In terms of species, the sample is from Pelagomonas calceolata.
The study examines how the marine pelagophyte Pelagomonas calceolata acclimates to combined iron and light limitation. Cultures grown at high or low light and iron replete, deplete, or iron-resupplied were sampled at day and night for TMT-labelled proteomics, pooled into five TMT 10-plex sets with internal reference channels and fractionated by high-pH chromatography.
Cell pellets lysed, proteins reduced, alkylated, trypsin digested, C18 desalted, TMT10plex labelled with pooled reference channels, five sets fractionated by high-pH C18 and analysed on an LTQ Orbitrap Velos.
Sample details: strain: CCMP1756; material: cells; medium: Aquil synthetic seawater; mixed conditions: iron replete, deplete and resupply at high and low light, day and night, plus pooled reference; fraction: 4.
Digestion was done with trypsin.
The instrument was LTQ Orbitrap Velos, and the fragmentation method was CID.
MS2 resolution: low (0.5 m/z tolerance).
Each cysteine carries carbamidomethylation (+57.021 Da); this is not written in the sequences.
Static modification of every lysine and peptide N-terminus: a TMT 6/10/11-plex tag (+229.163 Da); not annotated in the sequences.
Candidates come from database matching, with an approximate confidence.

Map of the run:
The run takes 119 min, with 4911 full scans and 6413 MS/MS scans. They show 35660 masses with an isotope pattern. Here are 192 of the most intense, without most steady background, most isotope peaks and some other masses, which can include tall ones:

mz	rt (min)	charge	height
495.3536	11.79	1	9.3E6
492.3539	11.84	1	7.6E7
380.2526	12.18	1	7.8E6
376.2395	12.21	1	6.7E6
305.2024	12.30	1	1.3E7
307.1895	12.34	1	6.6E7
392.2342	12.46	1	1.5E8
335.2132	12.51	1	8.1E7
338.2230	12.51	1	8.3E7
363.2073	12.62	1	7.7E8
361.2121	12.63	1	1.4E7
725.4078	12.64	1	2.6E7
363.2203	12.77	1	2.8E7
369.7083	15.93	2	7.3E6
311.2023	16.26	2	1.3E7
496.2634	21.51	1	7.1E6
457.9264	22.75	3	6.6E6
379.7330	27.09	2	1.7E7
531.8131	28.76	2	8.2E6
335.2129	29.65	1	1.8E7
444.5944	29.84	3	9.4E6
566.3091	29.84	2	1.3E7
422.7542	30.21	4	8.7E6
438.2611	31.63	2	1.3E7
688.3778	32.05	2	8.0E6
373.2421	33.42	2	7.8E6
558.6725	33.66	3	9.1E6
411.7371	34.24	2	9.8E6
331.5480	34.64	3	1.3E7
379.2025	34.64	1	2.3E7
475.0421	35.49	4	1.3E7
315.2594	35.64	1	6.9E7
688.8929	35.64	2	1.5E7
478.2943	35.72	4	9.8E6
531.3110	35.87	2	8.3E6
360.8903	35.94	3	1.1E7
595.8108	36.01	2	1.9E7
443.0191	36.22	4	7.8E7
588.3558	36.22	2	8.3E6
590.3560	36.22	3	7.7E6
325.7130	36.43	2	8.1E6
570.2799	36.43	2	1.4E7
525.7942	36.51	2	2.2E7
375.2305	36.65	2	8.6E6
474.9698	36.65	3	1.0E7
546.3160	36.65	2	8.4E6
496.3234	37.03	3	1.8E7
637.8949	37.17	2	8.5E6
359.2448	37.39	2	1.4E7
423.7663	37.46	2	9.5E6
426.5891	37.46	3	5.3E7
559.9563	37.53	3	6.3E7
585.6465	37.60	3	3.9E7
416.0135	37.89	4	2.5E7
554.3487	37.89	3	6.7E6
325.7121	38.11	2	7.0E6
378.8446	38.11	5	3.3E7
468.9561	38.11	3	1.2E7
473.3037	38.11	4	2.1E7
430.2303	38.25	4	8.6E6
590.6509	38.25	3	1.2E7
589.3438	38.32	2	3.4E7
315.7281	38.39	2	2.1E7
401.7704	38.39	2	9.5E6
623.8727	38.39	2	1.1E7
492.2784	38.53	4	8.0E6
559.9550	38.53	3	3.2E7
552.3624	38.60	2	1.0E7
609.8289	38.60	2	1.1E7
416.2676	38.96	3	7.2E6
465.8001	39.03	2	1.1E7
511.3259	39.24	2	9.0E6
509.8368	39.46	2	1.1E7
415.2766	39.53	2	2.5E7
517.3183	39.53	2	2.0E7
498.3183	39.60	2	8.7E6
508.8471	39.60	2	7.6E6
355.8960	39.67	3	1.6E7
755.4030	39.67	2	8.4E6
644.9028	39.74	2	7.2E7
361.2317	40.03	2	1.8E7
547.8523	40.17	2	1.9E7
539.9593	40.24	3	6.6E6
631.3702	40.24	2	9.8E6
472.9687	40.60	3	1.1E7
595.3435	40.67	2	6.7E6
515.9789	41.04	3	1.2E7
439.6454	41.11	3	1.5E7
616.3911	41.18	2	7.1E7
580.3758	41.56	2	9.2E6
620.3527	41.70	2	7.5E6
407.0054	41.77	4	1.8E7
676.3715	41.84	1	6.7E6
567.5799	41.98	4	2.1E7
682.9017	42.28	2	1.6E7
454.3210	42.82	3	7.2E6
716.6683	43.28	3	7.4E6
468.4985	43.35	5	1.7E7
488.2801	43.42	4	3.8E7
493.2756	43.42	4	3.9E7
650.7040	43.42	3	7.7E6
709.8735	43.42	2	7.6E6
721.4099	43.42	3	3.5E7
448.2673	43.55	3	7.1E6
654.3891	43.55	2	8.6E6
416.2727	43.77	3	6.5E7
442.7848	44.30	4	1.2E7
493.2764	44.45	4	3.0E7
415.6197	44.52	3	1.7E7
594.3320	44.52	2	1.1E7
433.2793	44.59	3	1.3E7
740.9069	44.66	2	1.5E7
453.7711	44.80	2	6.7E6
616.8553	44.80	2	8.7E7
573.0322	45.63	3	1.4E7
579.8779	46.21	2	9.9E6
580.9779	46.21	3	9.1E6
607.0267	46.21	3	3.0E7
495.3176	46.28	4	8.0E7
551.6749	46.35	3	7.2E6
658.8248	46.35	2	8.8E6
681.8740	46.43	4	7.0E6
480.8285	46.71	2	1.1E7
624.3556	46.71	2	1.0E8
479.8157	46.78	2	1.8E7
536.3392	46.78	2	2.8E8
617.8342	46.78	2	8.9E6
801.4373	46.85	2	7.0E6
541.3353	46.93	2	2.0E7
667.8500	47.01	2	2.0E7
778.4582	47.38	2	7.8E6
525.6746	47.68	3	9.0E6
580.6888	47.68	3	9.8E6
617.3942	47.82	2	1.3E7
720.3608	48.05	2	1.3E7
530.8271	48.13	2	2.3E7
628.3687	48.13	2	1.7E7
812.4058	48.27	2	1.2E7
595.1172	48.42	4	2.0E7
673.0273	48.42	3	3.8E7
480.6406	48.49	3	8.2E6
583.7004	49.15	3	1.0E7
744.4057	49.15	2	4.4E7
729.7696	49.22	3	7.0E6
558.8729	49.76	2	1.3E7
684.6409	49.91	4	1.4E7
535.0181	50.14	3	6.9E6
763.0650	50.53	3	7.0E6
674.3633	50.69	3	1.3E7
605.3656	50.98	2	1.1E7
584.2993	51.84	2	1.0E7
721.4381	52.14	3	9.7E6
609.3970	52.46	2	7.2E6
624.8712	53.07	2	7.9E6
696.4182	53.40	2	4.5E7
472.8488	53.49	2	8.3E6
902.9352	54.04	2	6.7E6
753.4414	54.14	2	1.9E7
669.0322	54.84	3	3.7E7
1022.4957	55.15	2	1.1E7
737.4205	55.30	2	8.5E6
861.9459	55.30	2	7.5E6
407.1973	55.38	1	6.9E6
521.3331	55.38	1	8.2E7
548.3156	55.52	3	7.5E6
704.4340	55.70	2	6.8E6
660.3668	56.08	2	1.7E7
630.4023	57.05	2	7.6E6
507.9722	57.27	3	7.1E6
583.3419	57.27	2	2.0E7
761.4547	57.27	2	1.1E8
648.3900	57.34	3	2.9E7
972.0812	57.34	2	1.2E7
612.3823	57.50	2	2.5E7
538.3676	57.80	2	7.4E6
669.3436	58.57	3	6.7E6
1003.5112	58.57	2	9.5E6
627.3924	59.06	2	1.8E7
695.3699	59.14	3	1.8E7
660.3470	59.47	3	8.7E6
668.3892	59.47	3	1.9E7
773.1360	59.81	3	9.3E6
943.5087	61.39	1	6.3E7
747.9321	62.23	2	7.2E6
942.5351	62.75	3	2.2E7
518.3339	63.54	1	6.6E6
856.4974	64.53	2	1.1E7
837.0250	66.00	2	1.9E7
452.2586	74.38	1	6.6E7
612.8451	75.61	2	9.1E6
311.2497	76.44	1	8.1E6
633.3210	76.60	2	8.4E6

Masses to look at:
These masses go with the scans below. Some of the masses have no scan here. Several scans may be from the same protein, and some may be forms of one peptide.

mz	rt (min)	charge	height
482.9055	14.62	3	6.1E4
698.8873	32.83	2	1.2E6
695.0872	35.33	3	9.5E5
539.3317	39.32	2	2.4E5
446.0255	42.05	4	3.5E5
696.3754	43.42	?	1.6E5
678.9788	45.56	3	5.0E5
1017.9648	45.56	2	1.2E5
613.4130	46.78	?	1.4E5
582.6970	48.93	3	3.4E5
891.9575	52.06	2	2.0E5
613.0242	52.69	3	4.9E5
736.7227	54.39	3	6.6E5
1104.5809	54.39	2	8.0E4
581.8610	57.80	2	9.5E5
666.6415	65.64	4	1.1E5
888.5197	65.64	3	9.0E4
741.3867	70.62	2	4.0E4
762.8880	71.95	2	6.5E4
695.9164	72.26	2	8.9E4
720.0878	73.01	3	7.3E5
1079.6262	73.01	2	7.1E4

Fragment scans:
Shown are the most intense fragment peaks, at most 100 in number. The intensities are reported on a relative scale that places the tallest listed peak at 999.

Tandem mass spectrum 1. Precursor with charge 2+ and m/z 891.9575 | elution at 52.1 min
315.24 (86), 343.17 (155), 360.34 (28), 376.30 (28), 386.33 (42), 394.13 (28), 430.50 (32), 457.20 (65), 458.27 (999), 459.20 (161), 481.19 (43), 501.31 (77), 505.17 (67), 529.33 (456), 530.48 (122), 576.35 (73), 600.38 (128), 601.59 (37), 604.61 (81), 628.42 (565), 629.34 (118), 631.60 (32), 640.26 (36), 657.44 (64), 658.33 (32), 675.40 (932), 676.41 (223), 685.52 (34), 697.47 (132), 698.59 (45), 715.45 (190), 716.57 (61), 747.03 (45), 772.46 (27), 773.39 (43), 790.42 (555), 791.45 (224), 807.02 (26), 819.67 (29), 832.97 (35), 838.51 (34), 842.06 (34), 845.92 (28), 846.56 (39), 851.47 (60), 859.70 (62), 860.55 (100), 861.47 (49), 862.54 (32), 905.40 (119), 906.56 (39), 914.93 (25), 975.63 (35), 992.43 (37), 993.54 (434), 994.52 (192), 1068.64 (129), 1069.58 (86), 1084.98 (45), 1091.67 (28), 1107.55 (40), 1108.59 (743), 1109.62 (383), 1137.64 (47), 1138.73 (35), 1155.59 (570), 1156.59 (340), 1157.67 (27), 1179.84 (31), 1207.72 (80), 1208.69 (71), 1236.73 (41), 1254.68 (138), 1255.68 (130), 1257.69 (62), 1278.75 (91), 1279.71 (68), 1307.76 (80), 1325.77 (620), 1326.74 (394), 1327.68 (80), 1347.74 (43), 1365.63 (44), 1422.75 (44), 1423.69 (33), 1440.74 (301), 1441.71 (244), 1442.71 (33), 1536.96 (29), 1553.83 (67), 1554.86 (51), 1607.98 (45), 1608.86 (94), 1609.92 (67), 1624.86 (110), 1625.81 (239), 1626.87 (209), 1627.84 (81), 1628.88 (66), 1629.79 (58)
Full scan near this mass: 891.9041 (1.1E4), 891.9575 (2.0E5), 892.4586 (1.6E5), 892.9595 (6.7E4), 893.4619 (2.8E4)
Top hit: IDAVSYDDVASTAAR
Match probability: 0.99
Other contenders: n/a
Protein: Mitochondrial-processing peptidase subunit beta (PCAL00307_LOCUS21977, A0A7S4A822)
Assigned peaks: y5 = 505.17, y6 = 576.35, y7 = 675.40, y8 = 790.42, y9 = 905.40, y10 = 1068.64, y11 = 1155.59, y12 = 1254.68, y13 = 1325.77, y14 = 1440.74, b1 = 343.17, b2 = 458.27, b3 = 529.33, b4 = 628.42, b5 = 715.45, b7 = 993.54, b8 = 1108.59, b9 = 1207.72, b10 = 1278.75, b11 = 1365.63, b14 = 1608.86, y7-H2O = 657.44, y8-H2O = 772.46, y8-NH3 = 773.39, y11-H2O = 1137.64, y14-H2O = 1422.75, b5-H2O = 697.47, b6-H2O = 860.55, b7-H2O = 975.63, b11-H2O = 1347.74, a1 = 315.24, a3 = 501.31, a4 = 600.38, b2 13C = 459.20, b3 13C = 530.48, b4 13C = 629.34, y7 13C = 676.41, b5-H2O 13C = 698.59, b5 13C = 716.57, y8 13C = 791.45, y9 13C = 906.56, b7 13C = 994.52, y10 13C = 1069.58, b8 13C = 1109.62, y11-H2O 13C = 1138.73, y11 13C = 1156.59, b9 13C = 1208.69, y12 13C = 1255.68, b10 13C = 1279.71, y13 13C = 1326.74, y14 13C = 1441.71, b14 13C = 1609.92

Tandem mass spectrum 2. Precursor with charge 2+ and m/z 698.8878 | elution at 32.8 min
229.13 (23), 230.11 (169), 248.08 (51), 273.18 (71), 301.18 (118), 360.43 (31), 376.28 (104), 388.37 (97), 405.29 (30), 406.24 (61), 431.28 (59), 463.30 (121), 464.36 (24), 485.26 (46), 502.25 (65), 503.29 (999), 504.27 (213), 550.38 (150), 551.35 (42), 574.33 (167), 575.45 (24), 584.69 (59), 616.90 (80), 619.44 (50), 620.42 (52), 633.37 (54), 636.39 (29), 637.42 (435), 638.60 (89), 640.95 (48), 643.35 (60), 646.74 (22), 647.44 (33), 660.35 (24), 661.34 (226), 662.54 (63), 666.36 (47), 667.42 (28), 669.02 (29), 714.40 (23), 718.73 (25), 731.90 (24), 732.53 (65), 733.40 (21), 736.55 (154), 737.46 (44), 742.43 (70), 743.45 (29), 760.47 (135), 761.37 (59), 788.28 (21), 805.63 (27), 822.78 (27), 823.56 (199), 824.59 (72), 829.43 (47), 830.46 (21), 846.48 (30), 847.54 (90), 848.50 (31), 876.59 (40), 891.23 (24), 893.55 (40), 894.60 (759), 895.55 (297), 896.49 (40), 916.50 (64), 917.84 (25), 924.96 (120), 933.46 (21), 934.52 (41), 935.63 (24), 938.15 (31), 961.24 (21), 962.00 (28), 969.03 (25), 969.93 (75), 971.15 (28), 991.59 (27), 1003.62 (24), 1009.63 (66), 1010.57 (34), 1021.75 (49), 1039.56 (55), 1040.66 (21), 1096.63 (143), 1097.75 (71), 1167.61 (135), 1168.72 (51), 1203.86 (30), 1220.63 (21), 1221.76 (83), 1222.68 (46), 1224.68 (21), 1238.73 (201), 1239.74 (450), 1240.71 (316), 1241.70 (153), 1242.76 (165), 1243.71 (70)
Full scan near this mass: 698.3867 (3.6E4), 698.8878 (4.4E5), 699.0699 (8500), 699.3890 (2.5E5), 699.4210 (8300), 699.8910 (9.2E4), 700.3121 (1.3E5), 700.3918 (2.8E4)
Top hit: ASDASVSSSK
Match probability: 0.99
Other contenders: n/a
Protein: Transketolase-like pyrimidine-binding domain-containing protein (PECAL_5P15160, A0A8J2SP68)
Assigned peaks: y1 = 376.28, y2 = 463.30, y3 = 550.38, y4 = 637.42, y5 = 736.55, y6 = 823.56, y7 = 894.60, y8 = 1009.63, y9 = 1096.63, b1 = 301.18, b2 = 388.37, b3 = 503.29, b4 = 574.33, b5 = 661.34, b6 = 760.47, b7 = 847.54, b8 = 934.52, y4-H2O = 619.44, y4-NH3 = 620.42, y7-H2O = 876.59, y8-H2O = 991.59, b3-H2O = 485.26, b5-H2O = 643.35, b6-H2O = 742.43, b7-H2O = 829.43, b8-H2O = 916.50, b9-H2O = 1003.62, a1 = 273.18, a5 = 633.37, y2 13C = 464.36, b3 13C = 504.27, y3 13C = 551.35, b4 13C = 575.45, y4 13C = 638.60, y5 13C = 737.46, b6-H2O 13C = 743.45, b6 13C = 761.37, y6 13C = 824.59, b7-H2O 13C = 830.46, b7 13C = 848.50, y7 13C = 895.55, b8 13C = 935.63, y8 13C = 1010.57, y9 13C = 1097.75

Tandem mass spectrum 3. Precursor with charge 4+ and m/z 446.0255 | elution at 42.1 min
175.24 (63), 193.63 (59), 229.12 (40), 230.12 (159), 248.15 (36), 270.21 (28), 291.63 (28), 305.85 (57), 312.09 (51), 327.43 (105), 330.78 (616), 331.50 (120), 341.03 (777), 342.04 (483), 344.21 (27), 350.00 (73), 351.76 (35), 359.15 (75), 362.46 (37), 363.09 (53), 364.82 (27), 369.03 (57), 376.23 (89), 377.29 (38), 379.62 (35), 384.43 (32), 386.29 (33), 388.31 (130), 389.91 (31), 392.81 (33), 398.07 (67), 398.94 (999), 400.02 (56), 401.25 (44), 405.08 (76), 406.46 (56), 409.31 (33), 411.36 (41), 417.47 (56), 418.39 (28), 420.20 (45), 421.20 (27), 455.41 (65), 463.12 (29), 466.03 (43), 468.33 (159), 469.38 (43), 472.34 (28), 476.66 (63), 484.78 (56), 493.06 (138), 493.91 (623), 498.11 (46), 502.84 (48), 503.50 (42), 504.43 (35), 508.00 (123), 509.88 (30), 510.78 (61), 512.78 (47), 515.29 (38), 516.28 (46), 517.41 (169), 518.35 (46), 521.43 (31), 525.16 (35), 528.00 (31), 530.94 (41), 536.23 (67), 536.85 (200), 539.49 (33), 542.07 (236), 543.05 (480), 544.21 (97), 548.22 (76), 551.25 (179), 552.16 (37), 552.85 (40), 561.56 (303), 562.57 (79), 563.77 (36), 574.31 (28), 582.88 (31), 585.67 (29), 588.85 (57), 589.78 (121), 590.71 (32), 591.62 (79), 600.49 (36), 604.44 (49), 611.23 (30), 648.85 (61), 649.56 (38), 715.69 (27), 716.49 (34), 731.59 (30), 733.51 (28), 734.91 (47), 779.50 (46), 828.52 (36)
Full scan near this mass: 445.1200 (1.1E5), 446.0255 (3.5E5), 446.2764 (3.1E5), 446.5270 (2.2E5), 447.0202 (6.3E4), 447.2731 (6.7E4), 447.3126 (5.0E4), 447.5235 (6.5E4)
Top hit: RVPVDLPDKAGR
Match probability: 0.95
Other contenders: n/a
Protein: AAA+ ATPase domain-containing protein (PECAL_6P06590, A0A8J2X314)
Assigned peaks: y4^2+ = 330.78, y5^2+ = 388.31, y7^2+ = 493.06, y8^2+ = 551.25, b1 = 386.29, b5^2+ = 398.94, b8^2+ = 561.56, b10^3+ = 517.41, y8-H2O^2+ = 542.07, b2-NH3 = 468.33, b2-NH3 13C = 469.38

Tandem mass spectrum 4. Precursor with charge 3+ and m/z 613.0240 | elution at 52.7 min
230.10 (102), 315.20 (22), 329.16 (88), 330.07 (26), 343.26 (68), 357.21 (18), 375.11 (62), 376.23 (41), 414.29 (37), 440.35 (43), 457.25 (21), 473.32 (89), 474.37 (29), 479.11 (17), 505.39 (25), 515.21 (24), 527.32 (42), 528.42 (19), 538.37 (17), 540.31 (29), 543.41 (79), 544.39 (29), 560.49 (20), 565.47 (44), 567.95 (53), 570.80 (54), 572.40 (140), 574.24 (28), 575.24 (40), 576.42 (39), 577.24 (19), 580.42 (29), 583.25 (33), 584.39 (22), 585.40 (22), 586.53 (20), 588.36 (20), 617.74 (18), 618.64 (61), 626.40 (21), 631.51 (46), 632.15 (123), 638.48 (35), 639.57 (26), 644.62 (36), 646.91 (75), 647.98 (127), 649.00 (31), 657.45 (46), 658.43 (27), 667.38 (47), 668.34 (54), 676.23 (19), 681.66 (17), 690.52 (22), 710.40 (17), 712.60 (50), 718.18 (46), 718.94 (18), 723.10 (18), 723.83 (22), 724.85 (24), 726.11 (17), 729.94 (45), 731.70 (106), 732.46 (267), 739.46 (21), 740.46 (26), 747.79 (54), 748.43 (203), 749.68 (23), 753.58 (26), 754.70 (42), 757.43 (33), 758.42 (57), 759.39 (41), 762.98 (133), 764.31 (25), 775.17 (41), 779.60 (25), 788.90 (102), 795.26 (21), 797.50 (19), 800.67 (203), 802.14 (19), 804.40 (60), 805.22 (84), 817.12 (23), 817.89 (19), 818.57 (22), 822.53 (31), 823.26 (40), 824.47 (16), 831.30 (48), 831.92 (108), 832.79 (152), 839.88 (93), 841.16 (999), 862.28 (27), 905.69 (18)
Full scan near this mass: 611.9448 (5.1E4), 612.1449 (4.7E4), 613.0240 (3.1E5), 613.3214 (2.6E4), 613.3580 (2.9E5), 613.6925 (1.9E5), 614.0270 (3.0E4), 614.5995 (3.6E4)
Top hit: LAETNFKAELSR
Match probability: 0.99
Other contenders: n/a
Protein: Aspartyl/asparaginy/proline hydroxylase domain-containing protein (PECAL_1P20620, A0A8J2SBX6)
Assigned peaks: y5 = 575.24, y9^2+ = 647.98, b1 = 343.26, b2 = 414.29, b3 = 543.41, b5 = 758.42, b7^2+ = 632.15, b9^2+ = 731.70, b10^2+ = 788.90, b11^2+ = 831.92, b3 13C = 544.39

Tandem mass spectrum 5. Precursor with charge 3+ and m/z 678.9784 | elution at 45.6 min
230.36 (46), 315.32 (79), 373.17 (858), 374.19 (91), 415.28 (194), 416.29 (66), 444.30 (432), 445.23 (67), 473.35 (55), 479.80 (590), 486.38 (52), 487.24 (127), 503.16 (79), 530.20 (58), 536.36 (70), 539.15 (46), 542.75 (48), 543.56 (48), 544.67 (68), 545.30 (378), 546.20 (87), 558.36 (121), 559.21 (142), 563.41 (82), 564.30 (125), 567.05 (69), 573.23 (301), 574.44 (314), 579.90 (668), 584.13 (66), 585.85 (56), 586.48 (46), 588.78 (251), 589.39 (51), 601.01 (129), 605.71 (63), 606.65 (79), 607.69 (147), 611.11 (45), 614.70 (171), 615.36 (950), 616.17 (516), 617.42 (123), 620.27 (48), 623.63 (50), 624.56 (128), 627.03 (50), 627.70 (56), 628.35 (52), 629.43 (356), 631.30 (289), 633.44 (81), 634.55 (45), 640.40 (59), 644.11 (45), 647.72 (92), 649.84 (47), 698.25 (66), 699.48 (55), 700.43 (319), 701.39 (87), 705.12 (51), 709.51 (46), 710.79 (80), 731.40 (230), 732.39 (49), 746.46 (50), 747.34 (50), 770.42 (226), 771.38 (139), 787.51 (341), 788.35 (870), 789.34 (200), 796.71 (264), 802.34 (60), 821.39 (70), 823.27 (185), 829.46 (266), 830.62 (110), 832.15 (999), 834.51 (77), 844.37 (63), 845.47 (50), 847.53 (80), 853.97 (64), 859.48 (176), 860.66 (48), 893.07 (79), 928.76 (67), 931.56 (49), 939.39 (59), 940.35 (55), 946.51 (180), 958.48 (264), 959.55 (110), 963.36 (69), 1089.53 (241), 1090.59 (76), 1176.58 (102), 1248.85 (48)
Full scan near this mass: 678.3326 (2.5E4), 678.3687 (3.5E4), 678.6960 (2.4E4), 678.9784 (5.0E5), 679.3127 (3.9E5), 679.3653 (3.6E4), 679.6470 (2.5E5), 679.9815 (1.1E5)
Top hit: DAAAAAEEMSAGDGDAPTR
Match probability: 0.99
Other contenders: n/a
Protein: Aspartyl/asparaginy/proline hydroxylase domain-containing protein (PECAL_1P20620, A0A8J2SBX6)
Assigned peaks: y3 = 373.17, y4 = 444.30, y5 = 559.21, y7 = 731.40, y8 = 788.35, y9 = 859.48, y10 = 946.51, b3 = 487.24, b4 = 558.36, b5 = 629.43, b6 = 700.43, b7 = 829.46, b7^2+ = 415.28, b8 = 958.48, b8^2+ = 479.80, b9 = 1089.53, b9^2+ = 545.30, b10 = 1176.58, b10^2+ = 588.78, b11^2+ = 624.56, b13^2+ = 710.79, b15^2+ = 796.71, b16^2+ = 832.15, y8-H2O = 770.42, b10-H2O^2+ = 579.90, b11-H2O^2+ = 615.36, b15-H2O^2+ = 787.51, y3 13C = 374.19, y4 13C = 445.23, b6 13C = 701.39, y7 13C = 732.39, y8 13C = 789.34, b7 13C = 830.62, y9 13C = 860.66, b8 13C = 959.55, b9 13C = 1090.59

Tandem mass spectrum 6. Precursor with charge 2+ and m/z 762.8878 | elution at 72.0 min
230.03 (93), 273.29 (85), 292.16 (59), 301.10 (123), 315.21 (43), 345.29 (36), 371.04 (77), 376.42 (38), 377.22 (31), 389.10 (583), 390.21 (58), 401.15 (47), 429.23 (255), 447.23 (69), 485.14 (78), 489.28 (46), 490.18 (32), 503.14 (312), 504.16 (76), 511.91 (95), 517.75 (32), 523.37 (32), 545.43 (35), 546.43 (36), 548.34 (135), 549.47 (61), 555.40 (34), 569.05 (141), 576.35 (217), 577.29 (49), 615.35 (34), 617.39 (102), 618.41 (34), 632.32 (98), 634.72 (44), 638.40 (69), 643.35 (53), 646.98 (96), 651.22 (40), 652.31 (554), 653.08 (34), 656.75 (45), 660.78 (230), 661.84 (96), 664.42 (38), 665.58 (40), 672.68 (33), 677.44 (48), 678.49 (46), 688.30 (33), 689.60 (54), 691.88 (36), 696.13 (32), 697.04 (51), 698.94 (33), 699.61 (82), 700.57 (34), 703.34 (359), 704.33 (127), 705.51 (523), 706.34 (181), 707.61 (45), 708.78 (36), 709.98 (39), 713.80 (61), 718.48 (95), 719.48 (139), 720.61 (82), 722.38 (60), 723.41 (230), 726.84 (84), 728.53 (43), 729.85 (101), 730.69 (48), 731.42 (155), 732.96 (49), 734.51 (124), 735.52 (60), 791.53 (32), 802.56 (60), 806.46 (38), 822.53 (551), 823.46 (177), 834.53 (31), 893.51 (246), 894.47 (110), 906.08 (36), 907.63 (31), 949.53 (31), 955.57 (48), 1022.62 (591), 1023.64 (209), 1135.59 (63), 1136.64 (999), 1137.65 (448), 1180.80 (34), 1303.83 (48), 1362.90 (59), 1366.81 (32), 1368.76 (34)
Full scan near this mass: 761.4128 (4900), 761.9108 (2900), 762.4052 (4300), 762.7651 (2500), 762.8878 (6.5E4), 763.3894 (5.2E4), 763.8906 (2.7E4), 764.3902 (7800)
Top hit: FQAFVAENPSW
Match probability: 0.99
Other contenders: n/a
Protein: Uncharacterized protein (PCAL00307_LOCUS17674, A0A7S4EBM0)
Assigned peaks: y2 = 292.16, y3 = 389.10, y4 = 503.14, y5 = 632.32, y6 = 703.34, y8 = 949.53, b3 = 576.35, b4 = 723.41, b5 = 822.53, b6 = 893.51, b7 = 1022.62, b8 = 1136.64, y4-H2O = 485.14, y5-NH3 = 615.35, b4-H2O = 705.51, a3 = 548.34, y3 13C = 390.21, y4 13C = 504.16, b3 13C = 577.29, y6 13C = 704.33, b5 13C = 823.46, b6 13C = 894.47, b7 13C = 1023.64, b8 13C = 1137.65

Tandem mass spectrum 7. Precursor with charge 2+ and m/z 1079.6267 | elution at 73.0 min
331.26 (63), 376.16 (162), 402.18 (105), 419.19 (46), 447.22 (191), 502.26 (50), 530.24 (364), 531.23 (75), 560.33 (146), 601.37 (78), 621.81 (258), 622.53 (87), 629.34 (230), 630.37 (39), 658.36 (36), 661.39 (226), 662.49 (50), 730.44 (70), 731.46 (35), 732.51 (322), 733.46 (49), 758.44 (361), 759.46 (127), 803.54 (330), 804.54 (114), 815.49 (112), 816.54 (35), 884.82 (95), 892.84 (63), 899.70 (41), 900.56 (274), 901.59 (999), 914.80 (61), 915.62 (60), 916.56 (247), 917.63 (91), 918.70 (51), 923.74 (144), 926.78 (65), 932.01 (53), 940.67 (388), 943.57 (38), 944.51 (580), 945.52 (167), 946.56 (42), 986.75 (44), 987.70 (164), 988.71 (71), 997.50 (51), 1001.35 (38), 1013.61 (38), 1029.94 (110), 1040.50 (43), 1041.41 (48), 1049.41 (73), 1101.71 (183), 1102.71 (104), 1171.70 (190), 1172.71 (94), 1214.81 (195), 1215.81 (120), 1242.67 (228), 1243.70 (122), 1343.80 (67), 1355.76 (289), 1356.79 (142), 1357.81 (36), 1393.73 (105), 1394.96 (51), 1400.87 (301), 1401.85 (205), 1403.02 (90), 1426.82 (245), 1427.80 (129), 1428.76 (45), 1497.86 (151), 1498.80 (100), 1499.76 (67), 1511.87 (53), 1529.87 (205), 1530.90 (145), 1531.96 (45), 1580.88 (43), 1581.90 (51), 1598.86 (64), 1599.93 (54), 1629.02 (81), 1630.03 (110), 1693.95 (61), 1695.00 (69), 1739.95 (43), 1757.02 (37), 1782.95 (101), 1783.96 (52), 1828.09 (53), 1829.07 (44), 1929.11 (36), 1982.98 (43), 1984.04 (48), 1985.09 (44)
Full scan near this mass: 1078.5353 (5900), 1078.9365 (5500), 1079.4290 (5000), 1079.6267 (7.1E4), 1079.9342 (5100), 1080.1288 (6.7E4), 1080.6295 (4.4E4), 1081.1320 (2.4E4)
Top hit: TAQVEGELNALAATLAK
Match probability: 0.99
Other contenders: n/a
Protein: ATP synthase subunit O, mitochondrial (PECAL_2P02970, A0A8J2S827)
Assigned peaks: y1 = 376.16, y2 = 447.22, y3 = 560.33, y4 = 661.39, y5 = 732.51, y6 = 803.54, y8 = 987.70, y9 = 1101.71, y10 = 1214.81, y11 = 1343.80, y12 = 1400.87, y13 = 1529.87, y14 = 1629.02, y15 = 1757.02, y16 = 1828.09, b1 = 331.26, b2 = 402.18, b3 = 530.24, b4 = 629.34, b5 = 758.44, b6 = 815.49, b7 = 944.51, b9 = 1171.70, b10 = 1242.67, b11 = 1355.76, b12 = 1426.82, b13 = 1497.86, b14 = 1598.86, b16 = 1782.95, y13-H2O = 1511.87, y15-NH3 = 1739.95, b8-NH3 = 1040.50, b14-H2O = 1580.88, b14-NH3 = 1581.90, b15-H2O = 1693.95, a3 = 502.26, a4 = 601.37, a5 = 730.44, y7 or a7 = 916.56, b3 13C = 531.23, b4 13C = 630.37, y4 13C = 662.49, y5 13C = 733.46, b5 13C = 759.46, y6 13C = 804.54, b6 13C = 816.54, b7 13C = 945.52, y8 13C = 988.71, y9 13C = 1102.71, b9 13C = 1172.71, y10 13C = 1215.81, b10 13C = 1243.70, b11 13C = 1356.79, y12 13C = 1401.85, b12 13C = 1427.80, b13 13C = 1498.80, y13 13C = 1530.90, b14 13C = 1599.93, b16 13C = 1783.96, y16 13C = 1829.07

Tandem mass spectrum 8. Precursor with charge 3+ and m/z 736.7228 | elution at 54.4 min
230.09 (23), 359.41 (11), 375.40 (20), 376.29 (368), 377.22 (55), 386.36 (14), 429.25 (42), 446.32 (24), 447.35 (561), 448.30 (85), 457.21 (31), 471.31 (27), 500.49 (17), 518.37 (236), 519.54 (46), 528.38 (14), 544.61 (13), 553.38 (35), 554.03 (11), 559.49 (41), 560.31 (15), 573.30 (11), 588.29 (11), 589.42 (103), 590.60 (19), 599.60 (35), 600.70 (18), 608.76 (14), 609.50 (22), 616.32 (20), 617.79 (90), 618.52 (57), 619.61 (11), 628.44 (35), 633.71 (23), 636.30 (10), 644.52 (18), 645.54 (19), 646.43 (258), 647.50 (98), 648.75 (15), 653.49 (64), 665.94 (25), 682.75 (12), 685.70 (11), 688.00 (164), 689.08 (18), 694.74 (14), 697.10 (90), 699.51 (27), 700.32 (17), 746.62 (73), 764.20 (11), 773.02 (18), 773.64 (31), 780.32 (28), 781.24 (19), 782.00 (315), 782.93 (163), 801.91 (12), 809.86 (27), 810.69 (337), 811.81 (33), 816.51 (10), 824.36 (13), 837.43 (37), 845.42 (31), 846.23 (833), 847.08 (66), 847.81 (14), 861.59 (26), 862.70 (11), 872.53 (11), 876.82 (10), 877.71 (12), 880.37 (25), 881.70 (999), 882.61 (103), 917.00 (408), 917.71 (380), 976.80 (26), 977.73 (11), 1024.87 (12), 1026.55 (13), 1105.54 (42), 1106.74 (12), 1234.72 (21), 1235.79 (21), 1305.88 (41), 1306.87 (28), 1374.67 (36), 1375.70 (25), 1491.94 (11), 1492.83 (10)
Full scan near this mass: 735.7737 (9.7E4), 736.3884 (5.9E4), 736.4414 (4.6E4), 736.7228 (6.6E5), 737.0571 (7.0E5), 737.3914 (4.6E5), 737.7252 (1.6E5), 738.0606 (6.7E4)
Top hit: QIFNEDEEASVAGAAAK
Match probability: 0.99
Other contenders: n/a
Protein: Uncharacterized protein (PECAL_3P19630, A0A8J2SJJ2)
Assigned peaks: y1 = 376.29, y2 = 447.35, y3 = 518.37, y4 = 589.42, y5 = 646.43, b2 = 471.31, b3 = 618.52, b5 = 861.59, b7 = 1105.54, b8 = 1234.72, b8^2+ = 617.79, b9^2+ = 653.49, b10^2+ = 697.10, b11^2+ = 746.62, b12^2+ = 782.00, b13^2+ = 810.69, b14^2+ = 846.23, b15^2+ = 881.70, b16^2+ = 917.00, y2-H2O = 429.25, y5-H2O = 628.44, y6-H2O = 699.51, b10-H2O = 1374.67, b10-H2O^2+ = 688.00, y1 13C = 377.22, y2 13C = 448.30, y3 13C = 519.54, y4 13C = 590.60, b3 13C = 619.61, y5 13C = 647.50, b5 13C = 862.70, b10-H2O 13C = 1375.70

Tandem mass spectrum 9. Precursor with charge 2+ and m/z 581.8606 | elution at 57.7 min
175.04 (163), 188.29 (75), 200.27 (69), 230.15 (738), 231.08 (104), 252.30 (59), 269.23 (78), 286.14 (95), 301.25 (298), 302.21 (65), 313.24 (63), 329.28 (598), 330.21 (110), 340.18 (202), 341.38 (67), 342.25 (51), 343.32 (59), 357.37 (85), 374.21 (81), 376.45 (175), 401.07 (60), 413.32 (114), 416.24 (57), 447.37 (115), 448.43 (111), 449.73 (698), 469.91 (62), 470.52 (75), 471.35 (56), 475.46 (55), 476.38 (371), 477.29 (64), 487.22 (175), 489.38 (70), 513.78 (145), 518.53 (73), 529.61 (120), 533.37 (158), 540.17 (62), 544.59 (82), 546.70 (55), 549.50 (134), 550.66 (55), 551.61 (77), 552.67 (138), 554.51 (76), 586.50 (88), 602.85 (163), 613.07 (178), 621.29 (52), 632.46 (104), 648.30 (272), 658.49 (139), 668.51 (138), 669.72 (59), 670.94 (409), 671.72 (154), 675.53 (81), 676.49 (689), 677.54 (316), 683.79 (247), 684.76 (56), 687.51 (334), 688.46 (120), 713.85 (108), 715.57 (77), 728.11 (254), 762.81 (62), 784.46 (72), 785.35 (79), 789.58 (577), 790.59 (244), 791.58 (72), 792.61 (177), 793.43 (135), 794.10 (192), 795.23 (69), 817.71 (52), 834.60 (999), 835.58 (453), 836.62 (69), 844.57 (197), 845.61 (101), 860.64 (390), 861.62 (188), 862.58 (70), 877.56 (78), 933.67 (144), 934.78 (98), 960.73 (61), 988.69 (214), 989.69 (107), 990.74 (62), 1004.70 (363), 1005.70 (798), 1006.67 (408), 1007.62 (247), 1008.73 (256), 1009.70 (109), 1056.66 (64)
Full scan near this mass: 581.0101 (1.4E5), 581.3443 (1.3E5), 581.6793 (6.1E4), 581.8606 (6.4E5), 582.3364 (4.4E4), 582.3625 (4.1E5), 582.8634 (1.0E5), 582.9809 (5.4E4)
Top hit: VFTVLAQR
Match probability: 0.99
Other contenders: n/a
Protein: Aspartokinase (PCAL00307_LOCUS17379, A0A7S4A302)
Assigned peaks: y1 = 175.04, y3 = 374.21, y4 = 487.22, y5 = 586.50, y6 = 687.51, y7 = 834.60, b1 = 329.28, b2 = 476.38, b4 = 676.49, b5 = 789.58, b6 = 860.64, b7 = 988.69, b4-H2O = 658.49, a1 = 301.25, a3 = 549.50, b2 13C = 477.29, b4 13C = 677.54, y6 13C = 688.46, b5 13C = 790.59, y7 13C = 835.58, b6 13C = 861.62, b7 13C = 989.69

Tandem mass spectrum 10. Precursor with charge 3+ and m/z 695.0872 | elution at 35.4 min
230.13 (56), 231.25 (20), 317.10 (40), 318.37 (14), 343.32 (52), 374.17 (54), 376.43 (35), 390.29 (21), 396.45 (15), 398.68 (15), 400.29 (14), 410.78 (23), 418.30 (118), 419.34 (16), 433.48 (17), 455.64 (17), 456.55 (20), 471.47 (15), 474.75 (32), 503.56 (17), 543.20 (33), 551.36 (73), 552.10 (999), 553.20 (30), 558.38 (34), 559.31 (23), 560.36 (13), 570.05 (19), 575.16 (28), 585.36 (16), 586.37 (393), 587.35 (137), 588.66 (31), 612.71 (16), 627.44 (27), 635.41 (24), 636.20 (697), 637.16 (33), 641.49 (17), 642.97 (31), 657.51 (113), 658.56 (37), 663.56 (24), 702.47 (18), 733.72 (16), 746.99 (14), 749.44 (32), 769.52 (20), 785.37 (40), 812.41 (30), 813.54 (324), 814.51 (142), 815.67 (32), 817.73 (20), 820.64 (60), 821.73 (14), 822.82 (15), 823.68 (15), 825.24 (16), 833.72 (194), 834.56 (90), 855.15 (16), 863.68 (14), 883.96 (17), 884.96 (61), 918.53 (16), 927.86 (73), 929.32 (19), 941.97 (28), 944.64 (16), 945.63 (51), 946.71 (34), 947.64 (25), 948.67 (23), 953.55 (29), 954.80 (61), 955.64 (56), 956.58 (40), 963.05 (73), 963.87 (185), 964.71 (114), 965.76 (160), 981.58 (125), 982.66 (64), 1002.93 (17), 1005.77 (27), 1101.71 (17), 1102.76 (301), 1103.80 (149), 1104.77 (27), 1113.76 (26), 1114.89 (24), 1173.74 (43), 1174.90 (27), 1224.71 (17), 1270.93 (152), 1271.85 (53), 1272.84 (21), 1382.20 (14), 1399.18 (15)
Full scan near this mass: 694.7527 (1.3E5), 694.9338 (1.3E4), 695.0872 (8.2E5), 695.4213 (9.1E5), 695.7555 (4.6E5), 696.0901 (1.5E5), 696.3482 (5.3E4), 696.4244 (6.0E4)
Top hit: STPAVQPAPGQSKK
Match probability: 0.99
Other contenders: n/a
Protein: Translation elongation factor EF1B beta/delta subunit guanine nucleotide exchange domain-containing protein (PECAL_4P01060, A0A8J2WLK9)
Assigned peaks: y1 = 376.43, y3 = 820.64, y5 = 1005.77, y6 = 1102.76, y6^2+ = 552.10, y7 = 1173.74, y8 = 1270.93, y8^2+ = 636.20, y10^2+ = 749.44, y12^2+ = 833.72, b2 = 418.30, b4 = 586.37, b6 = 813.54, b8 = 981.58, a2 = 390.29, a4 = 558.38, a5 = 657.51, b2 13C = 419.34, b6 13C = 814.51, y3 13C = 821.73, b8 13C = 982.66, y6 13C = 1103.80, y7 13C = 1174.90, y8 13C = 1271.85

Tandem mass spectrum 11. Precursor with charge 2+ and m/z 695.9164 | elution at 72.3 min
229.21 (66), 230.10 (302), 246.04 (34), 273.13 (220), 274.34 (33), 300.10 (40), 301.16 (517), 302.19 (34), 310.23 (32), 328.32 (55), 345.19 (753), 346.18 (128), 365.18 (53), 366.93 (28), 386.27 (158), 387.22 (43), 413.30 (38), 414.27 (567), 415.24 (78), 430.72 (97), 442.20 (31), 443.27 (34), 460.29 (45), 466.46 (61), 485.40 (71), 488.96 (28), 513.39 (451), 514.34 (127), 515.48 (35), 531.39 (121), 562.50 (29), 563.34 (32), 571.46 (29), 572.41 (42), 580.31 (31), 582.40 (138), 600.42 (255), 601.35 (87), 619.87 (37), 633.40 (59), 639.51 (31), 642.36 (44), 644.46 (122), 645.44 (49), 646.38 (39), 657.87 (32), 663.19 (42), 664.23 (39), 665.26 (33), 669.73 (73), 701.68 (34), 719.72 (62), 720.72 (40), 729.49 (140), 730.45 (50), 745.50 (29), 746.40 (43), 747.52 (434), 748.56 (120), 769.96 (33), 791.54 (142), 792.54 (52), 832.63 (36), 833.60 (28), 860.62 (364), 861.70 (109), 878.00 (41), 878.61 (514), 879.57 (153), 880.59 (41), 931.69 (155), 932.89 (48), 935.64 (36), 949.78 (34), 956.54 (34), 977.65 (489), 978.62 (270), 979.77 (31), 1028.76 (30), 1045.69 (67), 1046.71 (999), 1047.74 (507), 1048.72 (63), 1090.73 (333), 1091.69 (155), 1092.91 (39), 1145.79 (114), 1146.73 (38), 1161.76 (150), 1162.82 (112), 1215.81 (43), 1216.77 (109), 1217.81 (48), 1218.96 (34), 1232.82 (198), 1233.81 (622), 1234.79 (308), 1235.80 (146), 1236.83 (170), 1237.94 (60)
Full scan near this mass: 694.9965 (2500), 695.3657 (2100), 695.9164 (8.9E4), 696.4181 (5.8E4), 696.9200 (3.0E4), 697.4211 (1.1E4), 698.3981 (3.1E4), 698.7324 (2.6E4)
Top hit: AIVSFIADVAR
Match probability: 0.99
Other contenders: n/a
Protein: Aspartokinase (PCAL00307_LOCUS17379, A0A7S4A302)
Assigned peaks: y3 = 345.19, y4 = 460.29, y5 = 531.39, y6 = 644.46, y7 = 791.54, y8 = 878.61, y9 = 977.65, y10 = 1090.73, b1 = 301.16, b2 = 414.27, b3 = 513.39, b4 = 600.42, b5 = 747.52, b6 = 860.62, b7 = 931.69, b8 = 1046.71, b9 = 1145.79, b10 = 1216.77, y2-NH3 = 229.21, y3-NH3 = 328.32, y4-NH3 = 443.27, b4-H2O = 582.40, b5-H2O = 729.49, a1 = 273.13, a2 = 386.27, a3 = 485.40, a4 = 572.41, a6 = 832.63, b2 13C = 415.24, b4 13C = 601.35, y6 13C = 645.44, b5-H2O 13C = 730.45, b5 13C = 748.56, y7 13C = 792.54, b6 13C = 861.70, y8 13C = 879.57, y9 13C = 978.62, b8 13C = 1047.74, y10 13C = 1091.69, b9 13C = 1146.73, b10 13C = 1217.81

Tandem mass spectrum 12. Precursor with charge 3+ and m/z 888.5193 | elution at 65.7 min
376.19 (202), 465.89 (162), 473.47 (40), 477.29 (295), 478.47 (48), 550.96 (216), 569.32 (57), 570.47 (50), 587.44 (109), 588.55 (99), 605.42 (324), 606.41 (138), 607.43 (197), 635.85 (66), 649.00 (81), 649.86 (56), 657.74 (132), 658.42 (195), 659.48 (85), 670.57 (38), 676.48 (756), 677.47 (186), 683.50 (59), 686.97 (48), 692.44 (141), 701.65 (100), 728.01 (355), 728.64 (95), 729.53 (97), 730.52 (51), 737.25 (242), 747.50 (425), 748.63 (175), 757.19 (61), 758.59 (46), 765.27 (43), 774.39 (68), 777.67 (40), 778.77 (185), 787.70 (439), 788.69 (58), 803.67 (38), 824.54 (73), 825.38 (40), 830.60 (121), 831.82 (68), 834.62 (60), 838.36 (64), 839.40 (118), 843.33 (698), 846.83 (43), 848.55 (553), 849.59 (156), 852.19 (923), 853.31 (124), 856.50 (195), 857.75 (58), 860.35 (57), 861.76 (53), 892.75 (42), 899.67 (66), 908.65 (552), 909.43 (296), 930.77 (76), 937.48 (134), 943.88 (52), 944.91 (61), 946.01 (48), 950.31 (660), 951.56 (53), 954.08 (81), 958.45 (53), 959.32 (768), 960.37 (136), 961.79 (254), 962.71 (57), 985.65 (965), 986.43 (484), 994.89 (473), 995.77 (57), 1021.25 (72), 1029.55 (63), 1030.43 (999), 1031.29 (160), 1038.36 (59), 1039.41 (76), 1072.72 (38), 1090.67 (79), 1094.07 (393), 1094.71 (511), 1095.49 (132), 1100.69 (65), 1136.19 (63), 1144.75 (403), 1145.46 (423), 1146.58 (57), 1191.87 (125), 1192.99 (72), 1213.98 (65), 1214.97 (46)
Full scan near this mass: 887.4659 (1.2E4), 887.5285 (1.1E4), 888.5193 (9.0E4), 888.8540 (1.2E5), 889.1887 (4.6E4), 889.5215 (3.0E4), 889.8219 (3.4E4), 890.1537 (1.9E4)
Top hit: KEVDAVITSATELTAAQTK
Match probability: 0.99
Other contenders: n/a
Protein: ATP synthase subunit O, mitochondrial (PECAL_2P02970, A0A8J2S827)
Assigned peaks: y1 = 376.19, y2 = 477.29, y3 = 605.42, y4 = 676.48, y5 = 747.50, y6 = 848.55, y8 = 1090.67, b4^2+ = 465.89, b6 = 1100.69, b6^2+ = 550.96, b7^2+ = 607.43, b9^2+ = 701.65, b10^2+ = 737.25, b11^2+ = 787.70, b12^2+ = 852.19, b13^2+ = 908.65, b14^2+ = 959.32, b15^2+ = 994.89, b16^2+ = 1030.43, b17^2+ = 1094.07, b18^2+ = 1144.75, y5-H2O = 729.53, y6-H2O = 830.60, b9-H2O^2+ = 692.44, b10-H2O^2+ = 728.01, b14-H2O^2+ = 950.31, b15-H2O^2+ = 985.65, b1 or y3-H2O = 587.44, y2 13C = 478.47, y3 13C = 606.41, y4 13C = 677.47, y5 13C = 748.63, y6 13C = 849.59

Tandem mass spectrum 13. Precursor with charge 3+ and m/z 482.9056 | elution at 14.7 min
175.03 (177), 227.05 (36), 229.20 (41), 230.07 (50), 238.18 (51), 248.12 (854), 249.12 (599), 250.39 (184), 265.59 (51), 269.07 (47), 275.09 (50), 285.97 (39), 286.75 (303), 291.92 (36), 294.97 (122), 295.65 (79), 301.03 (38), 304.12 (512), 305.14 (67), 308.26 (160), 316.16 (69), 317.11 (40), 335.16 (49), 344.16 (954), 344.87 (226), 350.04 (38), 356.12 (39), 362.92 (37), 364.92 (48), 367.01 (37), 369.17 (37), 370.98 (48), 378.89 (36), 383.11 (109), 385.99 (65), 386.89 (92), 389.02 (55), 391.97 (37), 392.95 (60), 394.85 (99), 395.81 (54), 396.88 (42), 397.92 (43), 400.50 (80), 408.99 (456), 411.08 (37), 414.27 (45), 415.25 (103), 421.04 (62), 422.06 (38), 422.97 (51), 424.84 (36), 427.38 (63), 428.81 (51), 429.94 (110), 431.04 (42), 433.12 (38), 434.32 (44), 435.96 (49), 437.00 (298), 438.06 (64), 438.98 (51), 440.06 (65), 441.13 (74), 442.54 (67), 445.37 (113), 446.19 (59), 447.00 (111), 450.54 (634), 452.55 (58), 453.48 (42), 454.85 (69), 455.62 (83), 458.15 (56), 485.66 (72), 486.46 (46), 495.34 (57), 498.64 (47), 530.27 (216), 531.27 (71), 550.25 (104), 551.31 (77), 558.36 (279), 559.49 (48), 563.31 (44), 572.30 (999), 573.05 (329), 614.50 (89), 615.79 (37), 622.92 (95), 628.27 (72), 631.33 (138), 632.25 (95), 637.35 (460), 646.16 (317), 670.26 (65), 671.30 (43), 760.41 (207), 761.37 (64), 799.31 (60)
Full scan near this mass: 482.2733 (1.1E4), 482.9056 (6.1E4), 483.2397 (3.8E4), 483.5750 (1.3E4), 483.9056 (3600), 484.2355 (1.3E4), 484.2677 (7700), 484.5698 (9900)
Top hit: ARDDETPEER
Match probability: 0.95
Other contenders: n/a
Protein: Zinc finger C2H2 LYAR-type domain-containing protein (PECAL_5P16600, A0A8J2SPE2)
Assigned peaks: y1 = 175.03, y2 = 304.12, y3 = 433.12, y4 = 530.27, y5 = 631.33, y6 = 760.41, y9^3+ = 383.11, b3^2+ = 286.75, b4^2+ = 344.16, b5^2+ = 408.99, y3-H2O = 415.25, b3 or b8^2+ = 572.30, y4 13C = 531.27, y6 13C = 761.37

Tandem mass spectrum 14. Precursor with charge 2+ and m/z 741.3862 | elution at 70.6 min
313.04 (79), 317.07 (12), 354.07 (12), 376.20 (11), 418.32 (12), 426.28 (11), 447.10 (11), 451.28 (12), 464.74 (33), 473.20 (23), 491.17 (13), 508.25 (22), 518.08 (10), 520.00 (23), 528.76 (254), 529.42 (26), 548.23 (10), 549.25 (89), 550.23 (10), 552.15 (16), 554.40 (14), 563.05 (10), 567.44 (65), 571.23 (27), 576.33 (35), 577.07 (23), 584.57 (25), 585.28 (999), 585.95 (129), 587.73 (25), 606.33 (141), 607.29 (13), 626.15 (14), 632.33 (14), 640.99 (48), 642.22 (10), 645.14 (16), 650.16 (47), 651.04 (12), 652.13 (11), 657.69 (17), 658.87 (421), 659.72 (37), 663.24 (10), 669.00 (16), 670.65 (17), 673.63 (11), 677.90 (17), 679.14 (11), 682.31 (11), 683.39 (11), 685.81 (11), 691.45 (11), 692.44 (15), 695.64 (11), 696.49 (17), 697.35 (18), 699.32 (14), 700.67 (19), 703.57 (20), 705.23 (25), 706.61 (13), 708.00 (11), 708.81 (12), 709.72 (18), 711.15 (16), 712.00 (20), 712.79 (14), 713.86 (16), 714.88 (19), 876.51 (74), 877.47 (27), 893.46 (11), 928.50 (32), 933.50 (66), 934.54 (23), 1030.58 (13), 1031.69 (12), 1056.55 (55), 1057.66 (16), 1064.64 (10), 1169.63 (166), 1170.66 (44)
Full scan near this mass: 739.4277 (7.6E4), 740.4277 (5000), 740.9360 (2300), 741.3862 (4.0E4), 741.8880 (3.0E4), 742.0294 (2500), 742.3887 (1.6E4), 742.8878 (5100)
Top hit: STMGPPQQIFF
Match probability: 0.99
Other contenders: n/a
Protein: Ribosomal protein (PCAL00307_LOCUS3326, A0A7S4E450)
Assigned peaks: y2 = 313.04, y7 = 876.51, y8 = 933.50, b3 = 549.25, b4 = 606.33, b7 = 928.50, b8 = 1056.55, b9 = 1169.63, b3 13C = 550.23, b4 13C = 607.29, y7 13C = 877.47, y8 13C = 934.54, b8 13C = 1057.66, b9 13C = 1170.66

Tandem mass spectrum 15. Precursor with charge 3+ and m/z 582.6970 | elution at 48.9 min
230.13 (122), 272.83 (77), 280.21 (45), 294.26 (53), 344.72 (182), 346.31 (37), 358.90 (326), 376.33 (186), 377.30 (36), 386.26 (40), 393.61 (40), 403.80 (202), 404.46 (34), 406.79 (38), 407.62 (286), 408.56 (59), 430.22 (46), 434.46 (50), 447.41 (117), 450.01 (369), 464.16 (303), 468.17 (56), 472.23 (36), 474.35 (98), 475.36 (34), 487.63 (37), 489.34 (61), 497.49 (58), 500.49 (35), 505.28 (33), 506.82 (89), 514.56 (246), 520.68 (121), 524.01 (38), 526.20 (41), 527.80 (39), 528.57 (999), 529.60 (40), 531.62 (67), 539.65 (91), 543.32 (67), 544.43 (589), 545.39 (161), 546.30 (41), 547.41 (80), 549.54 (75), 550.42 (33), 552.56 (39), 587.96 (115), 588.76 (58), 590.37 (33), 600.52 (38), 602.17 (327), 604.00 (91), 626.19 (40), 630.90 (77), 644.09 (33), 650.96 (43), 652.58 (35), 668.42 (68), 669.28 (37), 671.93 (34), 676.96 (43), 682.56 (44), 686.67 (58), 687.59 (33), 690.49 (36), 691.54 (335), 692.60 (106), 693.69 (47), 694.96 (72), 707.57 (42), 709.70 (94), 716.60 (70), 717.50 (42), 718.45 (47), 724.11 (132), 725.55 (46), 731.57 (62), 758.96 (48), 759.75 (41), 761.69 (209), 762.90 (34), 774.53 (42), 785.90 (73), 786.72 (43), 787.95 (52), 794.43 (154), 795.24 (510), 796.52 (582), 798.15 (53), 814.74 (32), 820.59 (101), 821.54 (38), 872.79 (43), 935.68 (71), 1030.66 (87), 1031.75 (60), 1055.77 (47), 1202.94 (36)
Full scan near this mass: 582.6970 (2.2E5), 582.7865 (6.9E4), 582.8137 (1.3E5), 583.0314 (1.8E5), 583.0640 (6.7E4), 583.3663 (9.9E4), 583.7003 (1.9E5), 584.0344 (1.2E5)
Top hit: KEPIEFPAK
Match probability: 0.99
Other contenders: n/a
Protein: Transmembrane 9 superfamily member (PECAL_1P15000, A0A8J2SB64)
Assigned peaks: y1 = 376.33, y2 = 447.41, y3 = 544.43, y4 = 691.54, y4^2+ = 346.31, y5 = 820.59, y7 = 1030.66, b2 = 716.60, b2^2+ = 358.90, b3^2+ = 407.62, b4^2+ = 464.16, b5 = 1055.77, b5^2+ = 528.57, b6 = 1202.94, b6^2+ = 602.17, y7-H2O^2+ = 506.82, b3-NH3 = 796.52, y1 13C = 377.30, y3 13C = 545.39, y4 13C = 692.60, b2 13C = 717.50, y5 13C = 821.54, y7 13C = 1031.75

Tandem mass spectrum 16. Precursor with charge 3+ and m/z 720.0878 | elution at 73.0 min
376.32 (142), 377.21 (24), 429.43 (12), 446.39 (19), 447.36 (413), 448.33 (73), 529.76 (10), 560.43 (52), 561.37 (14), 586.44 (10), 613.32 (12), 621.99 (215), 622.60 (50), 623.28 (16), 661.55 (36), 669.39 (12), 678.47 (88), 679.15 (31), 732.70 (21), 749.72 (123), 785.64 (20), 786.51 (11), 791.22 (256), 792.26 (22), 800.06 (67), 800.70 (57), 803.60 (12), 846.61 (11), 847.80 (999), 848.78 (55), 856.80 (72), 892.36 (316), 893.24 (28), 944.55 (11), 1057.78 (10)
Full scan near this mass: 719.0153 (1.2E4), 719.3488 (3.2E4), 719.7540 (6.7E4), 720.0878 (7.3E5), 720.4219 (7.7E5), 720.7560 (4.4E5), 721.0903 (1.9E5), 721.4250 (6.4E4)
The same neutral mass as scan 7, at another charge and at about the same time. Recurring here: that scan's b7, y1, y2, y3, y4, y5 and y6.
Top hit: TAQVEGELNALAATLAK
Match probability: 0.99
Other contenders: n/a
Protein: ATP synthase subunit O, mitochondrial (PECAL_2P02970, A0A8J2S827)
Assigned peaks: y1 = 376.32, y2 = 447.36, y3 = 560.43, y4 = 661.55, y5 = 732.70, y6 = 803.60, b7 = 944.55, b10^2+ = 621.99, b11^2+ = 678.47, b13^2+ = 749.72, b14^2+ = 800.06, b15^2+ = 856.80, b16^2+ = 892.36, b14-H2O^2+ = 791.22, b15-H2O^2+ = 847.80, y1 13C = 377.21, y2 13C = 448.33, y3 13C = 561.37

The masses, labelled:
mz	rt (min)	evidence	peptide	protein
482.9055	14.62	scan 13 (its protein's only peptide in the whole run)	ARDDETPEER	Zinc finger C2H2 LYAR-type domain-containing protein (A0A8J2SPE2) (rests on one peptide)
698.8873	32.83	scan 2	ASDASVSSSK	Transketolase-like pyrimidine-binding domain-containing protein (A0A8J2SP68)
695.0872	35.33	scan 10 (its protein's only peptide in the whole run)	STPAVQPAPGQSKK	Translation elongation factor EF1B beta/delta subunit guanine nucleotide exchange domain-containing protein (A0A8J2WLK9) (rests on one peptide)
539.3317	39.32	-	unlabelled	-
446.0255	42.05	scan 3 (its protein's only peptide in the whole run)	RVPVDLPDKAGR	AAA+ ATPase domain-containing protein (A0A8J2X314) (rests on one peptide)
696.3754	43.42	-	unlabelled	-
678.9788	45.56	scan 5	DAAAAAEEMSAGDGDAPTR	Aspartyl/asparaginy/proline hydroxylase domain-containing protein (A0A8J2SBX6)
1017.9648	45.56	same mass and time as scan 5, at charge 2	DAAAAAEEMSAGDGDAPTR	Aspartyl/asparaginy/proline hydroxylase domain-containing protein (A0A8J2SBX6)
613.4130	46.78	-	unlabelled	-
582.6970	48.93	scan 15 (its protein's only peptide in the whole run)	KEPIEFPAK	Transmembrane 9 superfamily member (A0A8J2SB64) (rests on one peptide)
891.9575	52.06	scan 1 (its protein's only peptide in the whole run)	IDAVSYDDVASTAAR	Mitochondrial-processing peptidase subunit beta (A0A7S4A822) (rests on one peptide)
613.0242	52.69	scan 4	LAETNFKAELSR	Aspartyl/asparaginy/proline hydroxylase domain-containing protein (A0A8J2SBX6)
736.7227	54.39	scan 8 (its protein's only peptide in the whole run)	QIFNEDEEASVAGAAAK	Uncharacterized protein (A0A8J2SJJ2) (rests on one peptide)
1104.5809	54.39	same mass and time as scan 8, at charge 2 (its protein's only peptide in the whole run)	QIFNEDEEASVAGAAAK	Uncharacterized protein (A0A8J2SJJ2) (rests on one peptide)
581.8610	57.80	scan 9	VFTVLAQR	Aspartokinase (A0A7S4A302)
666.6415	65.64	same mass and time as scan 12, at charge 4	KEVDAVITSATELTAAQTK	ATP synthase subunit O, mitochondrial (A0A8J2S827)
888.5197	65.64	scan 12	KEVDAVITSATELTAAQTK	ATP synthase subunit O, mitochondrial (A0A8J2S827)
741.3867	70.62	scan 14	STMGPPQQIFF	Ribosomal protein (A0A7S4E450)
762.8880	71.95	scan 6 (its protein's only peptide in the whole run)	FQAFVAENPSW	Uncharacterized protein (A0A7S4EBM0) (rests on one peptide)
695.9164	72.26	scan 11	AIVSFIADVAR	Aspartokinase (A0A7S4A302)
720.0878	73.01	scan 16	TAQVEGELNALAATLAK	ATP synthase subunit O, mitochondrial (A0A8J2S827)
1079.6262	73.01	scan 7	TAQVEGELNALAATLAK	ATP synthase subunit O, mitochondrial (A0A8J2S827)

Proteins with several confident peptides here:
- Scans 4 and 5: 2 peptides of Aspartyl/asparaginy/proline hydroxylase domain-containing protein (PECAL_1P20620, A0A8J2SBX6). These scans cover residues 92-103 and 226-244 of its 453 residues.
- Scans 7, 12 and 16: 2 peptides of ATP synthase subunit O, mitochondrial (PECAL_2P02970, A0A8J2S827). These scans cover residues 93-109 and 176-194 of its 248 residues.
- Scans 9 and 11: 2 peptides of Aspartokinase (PCAL00307_LOCUS17379, A0A7S4A302). These scans cover residues 463-473 and 481-488 of its 535 residues.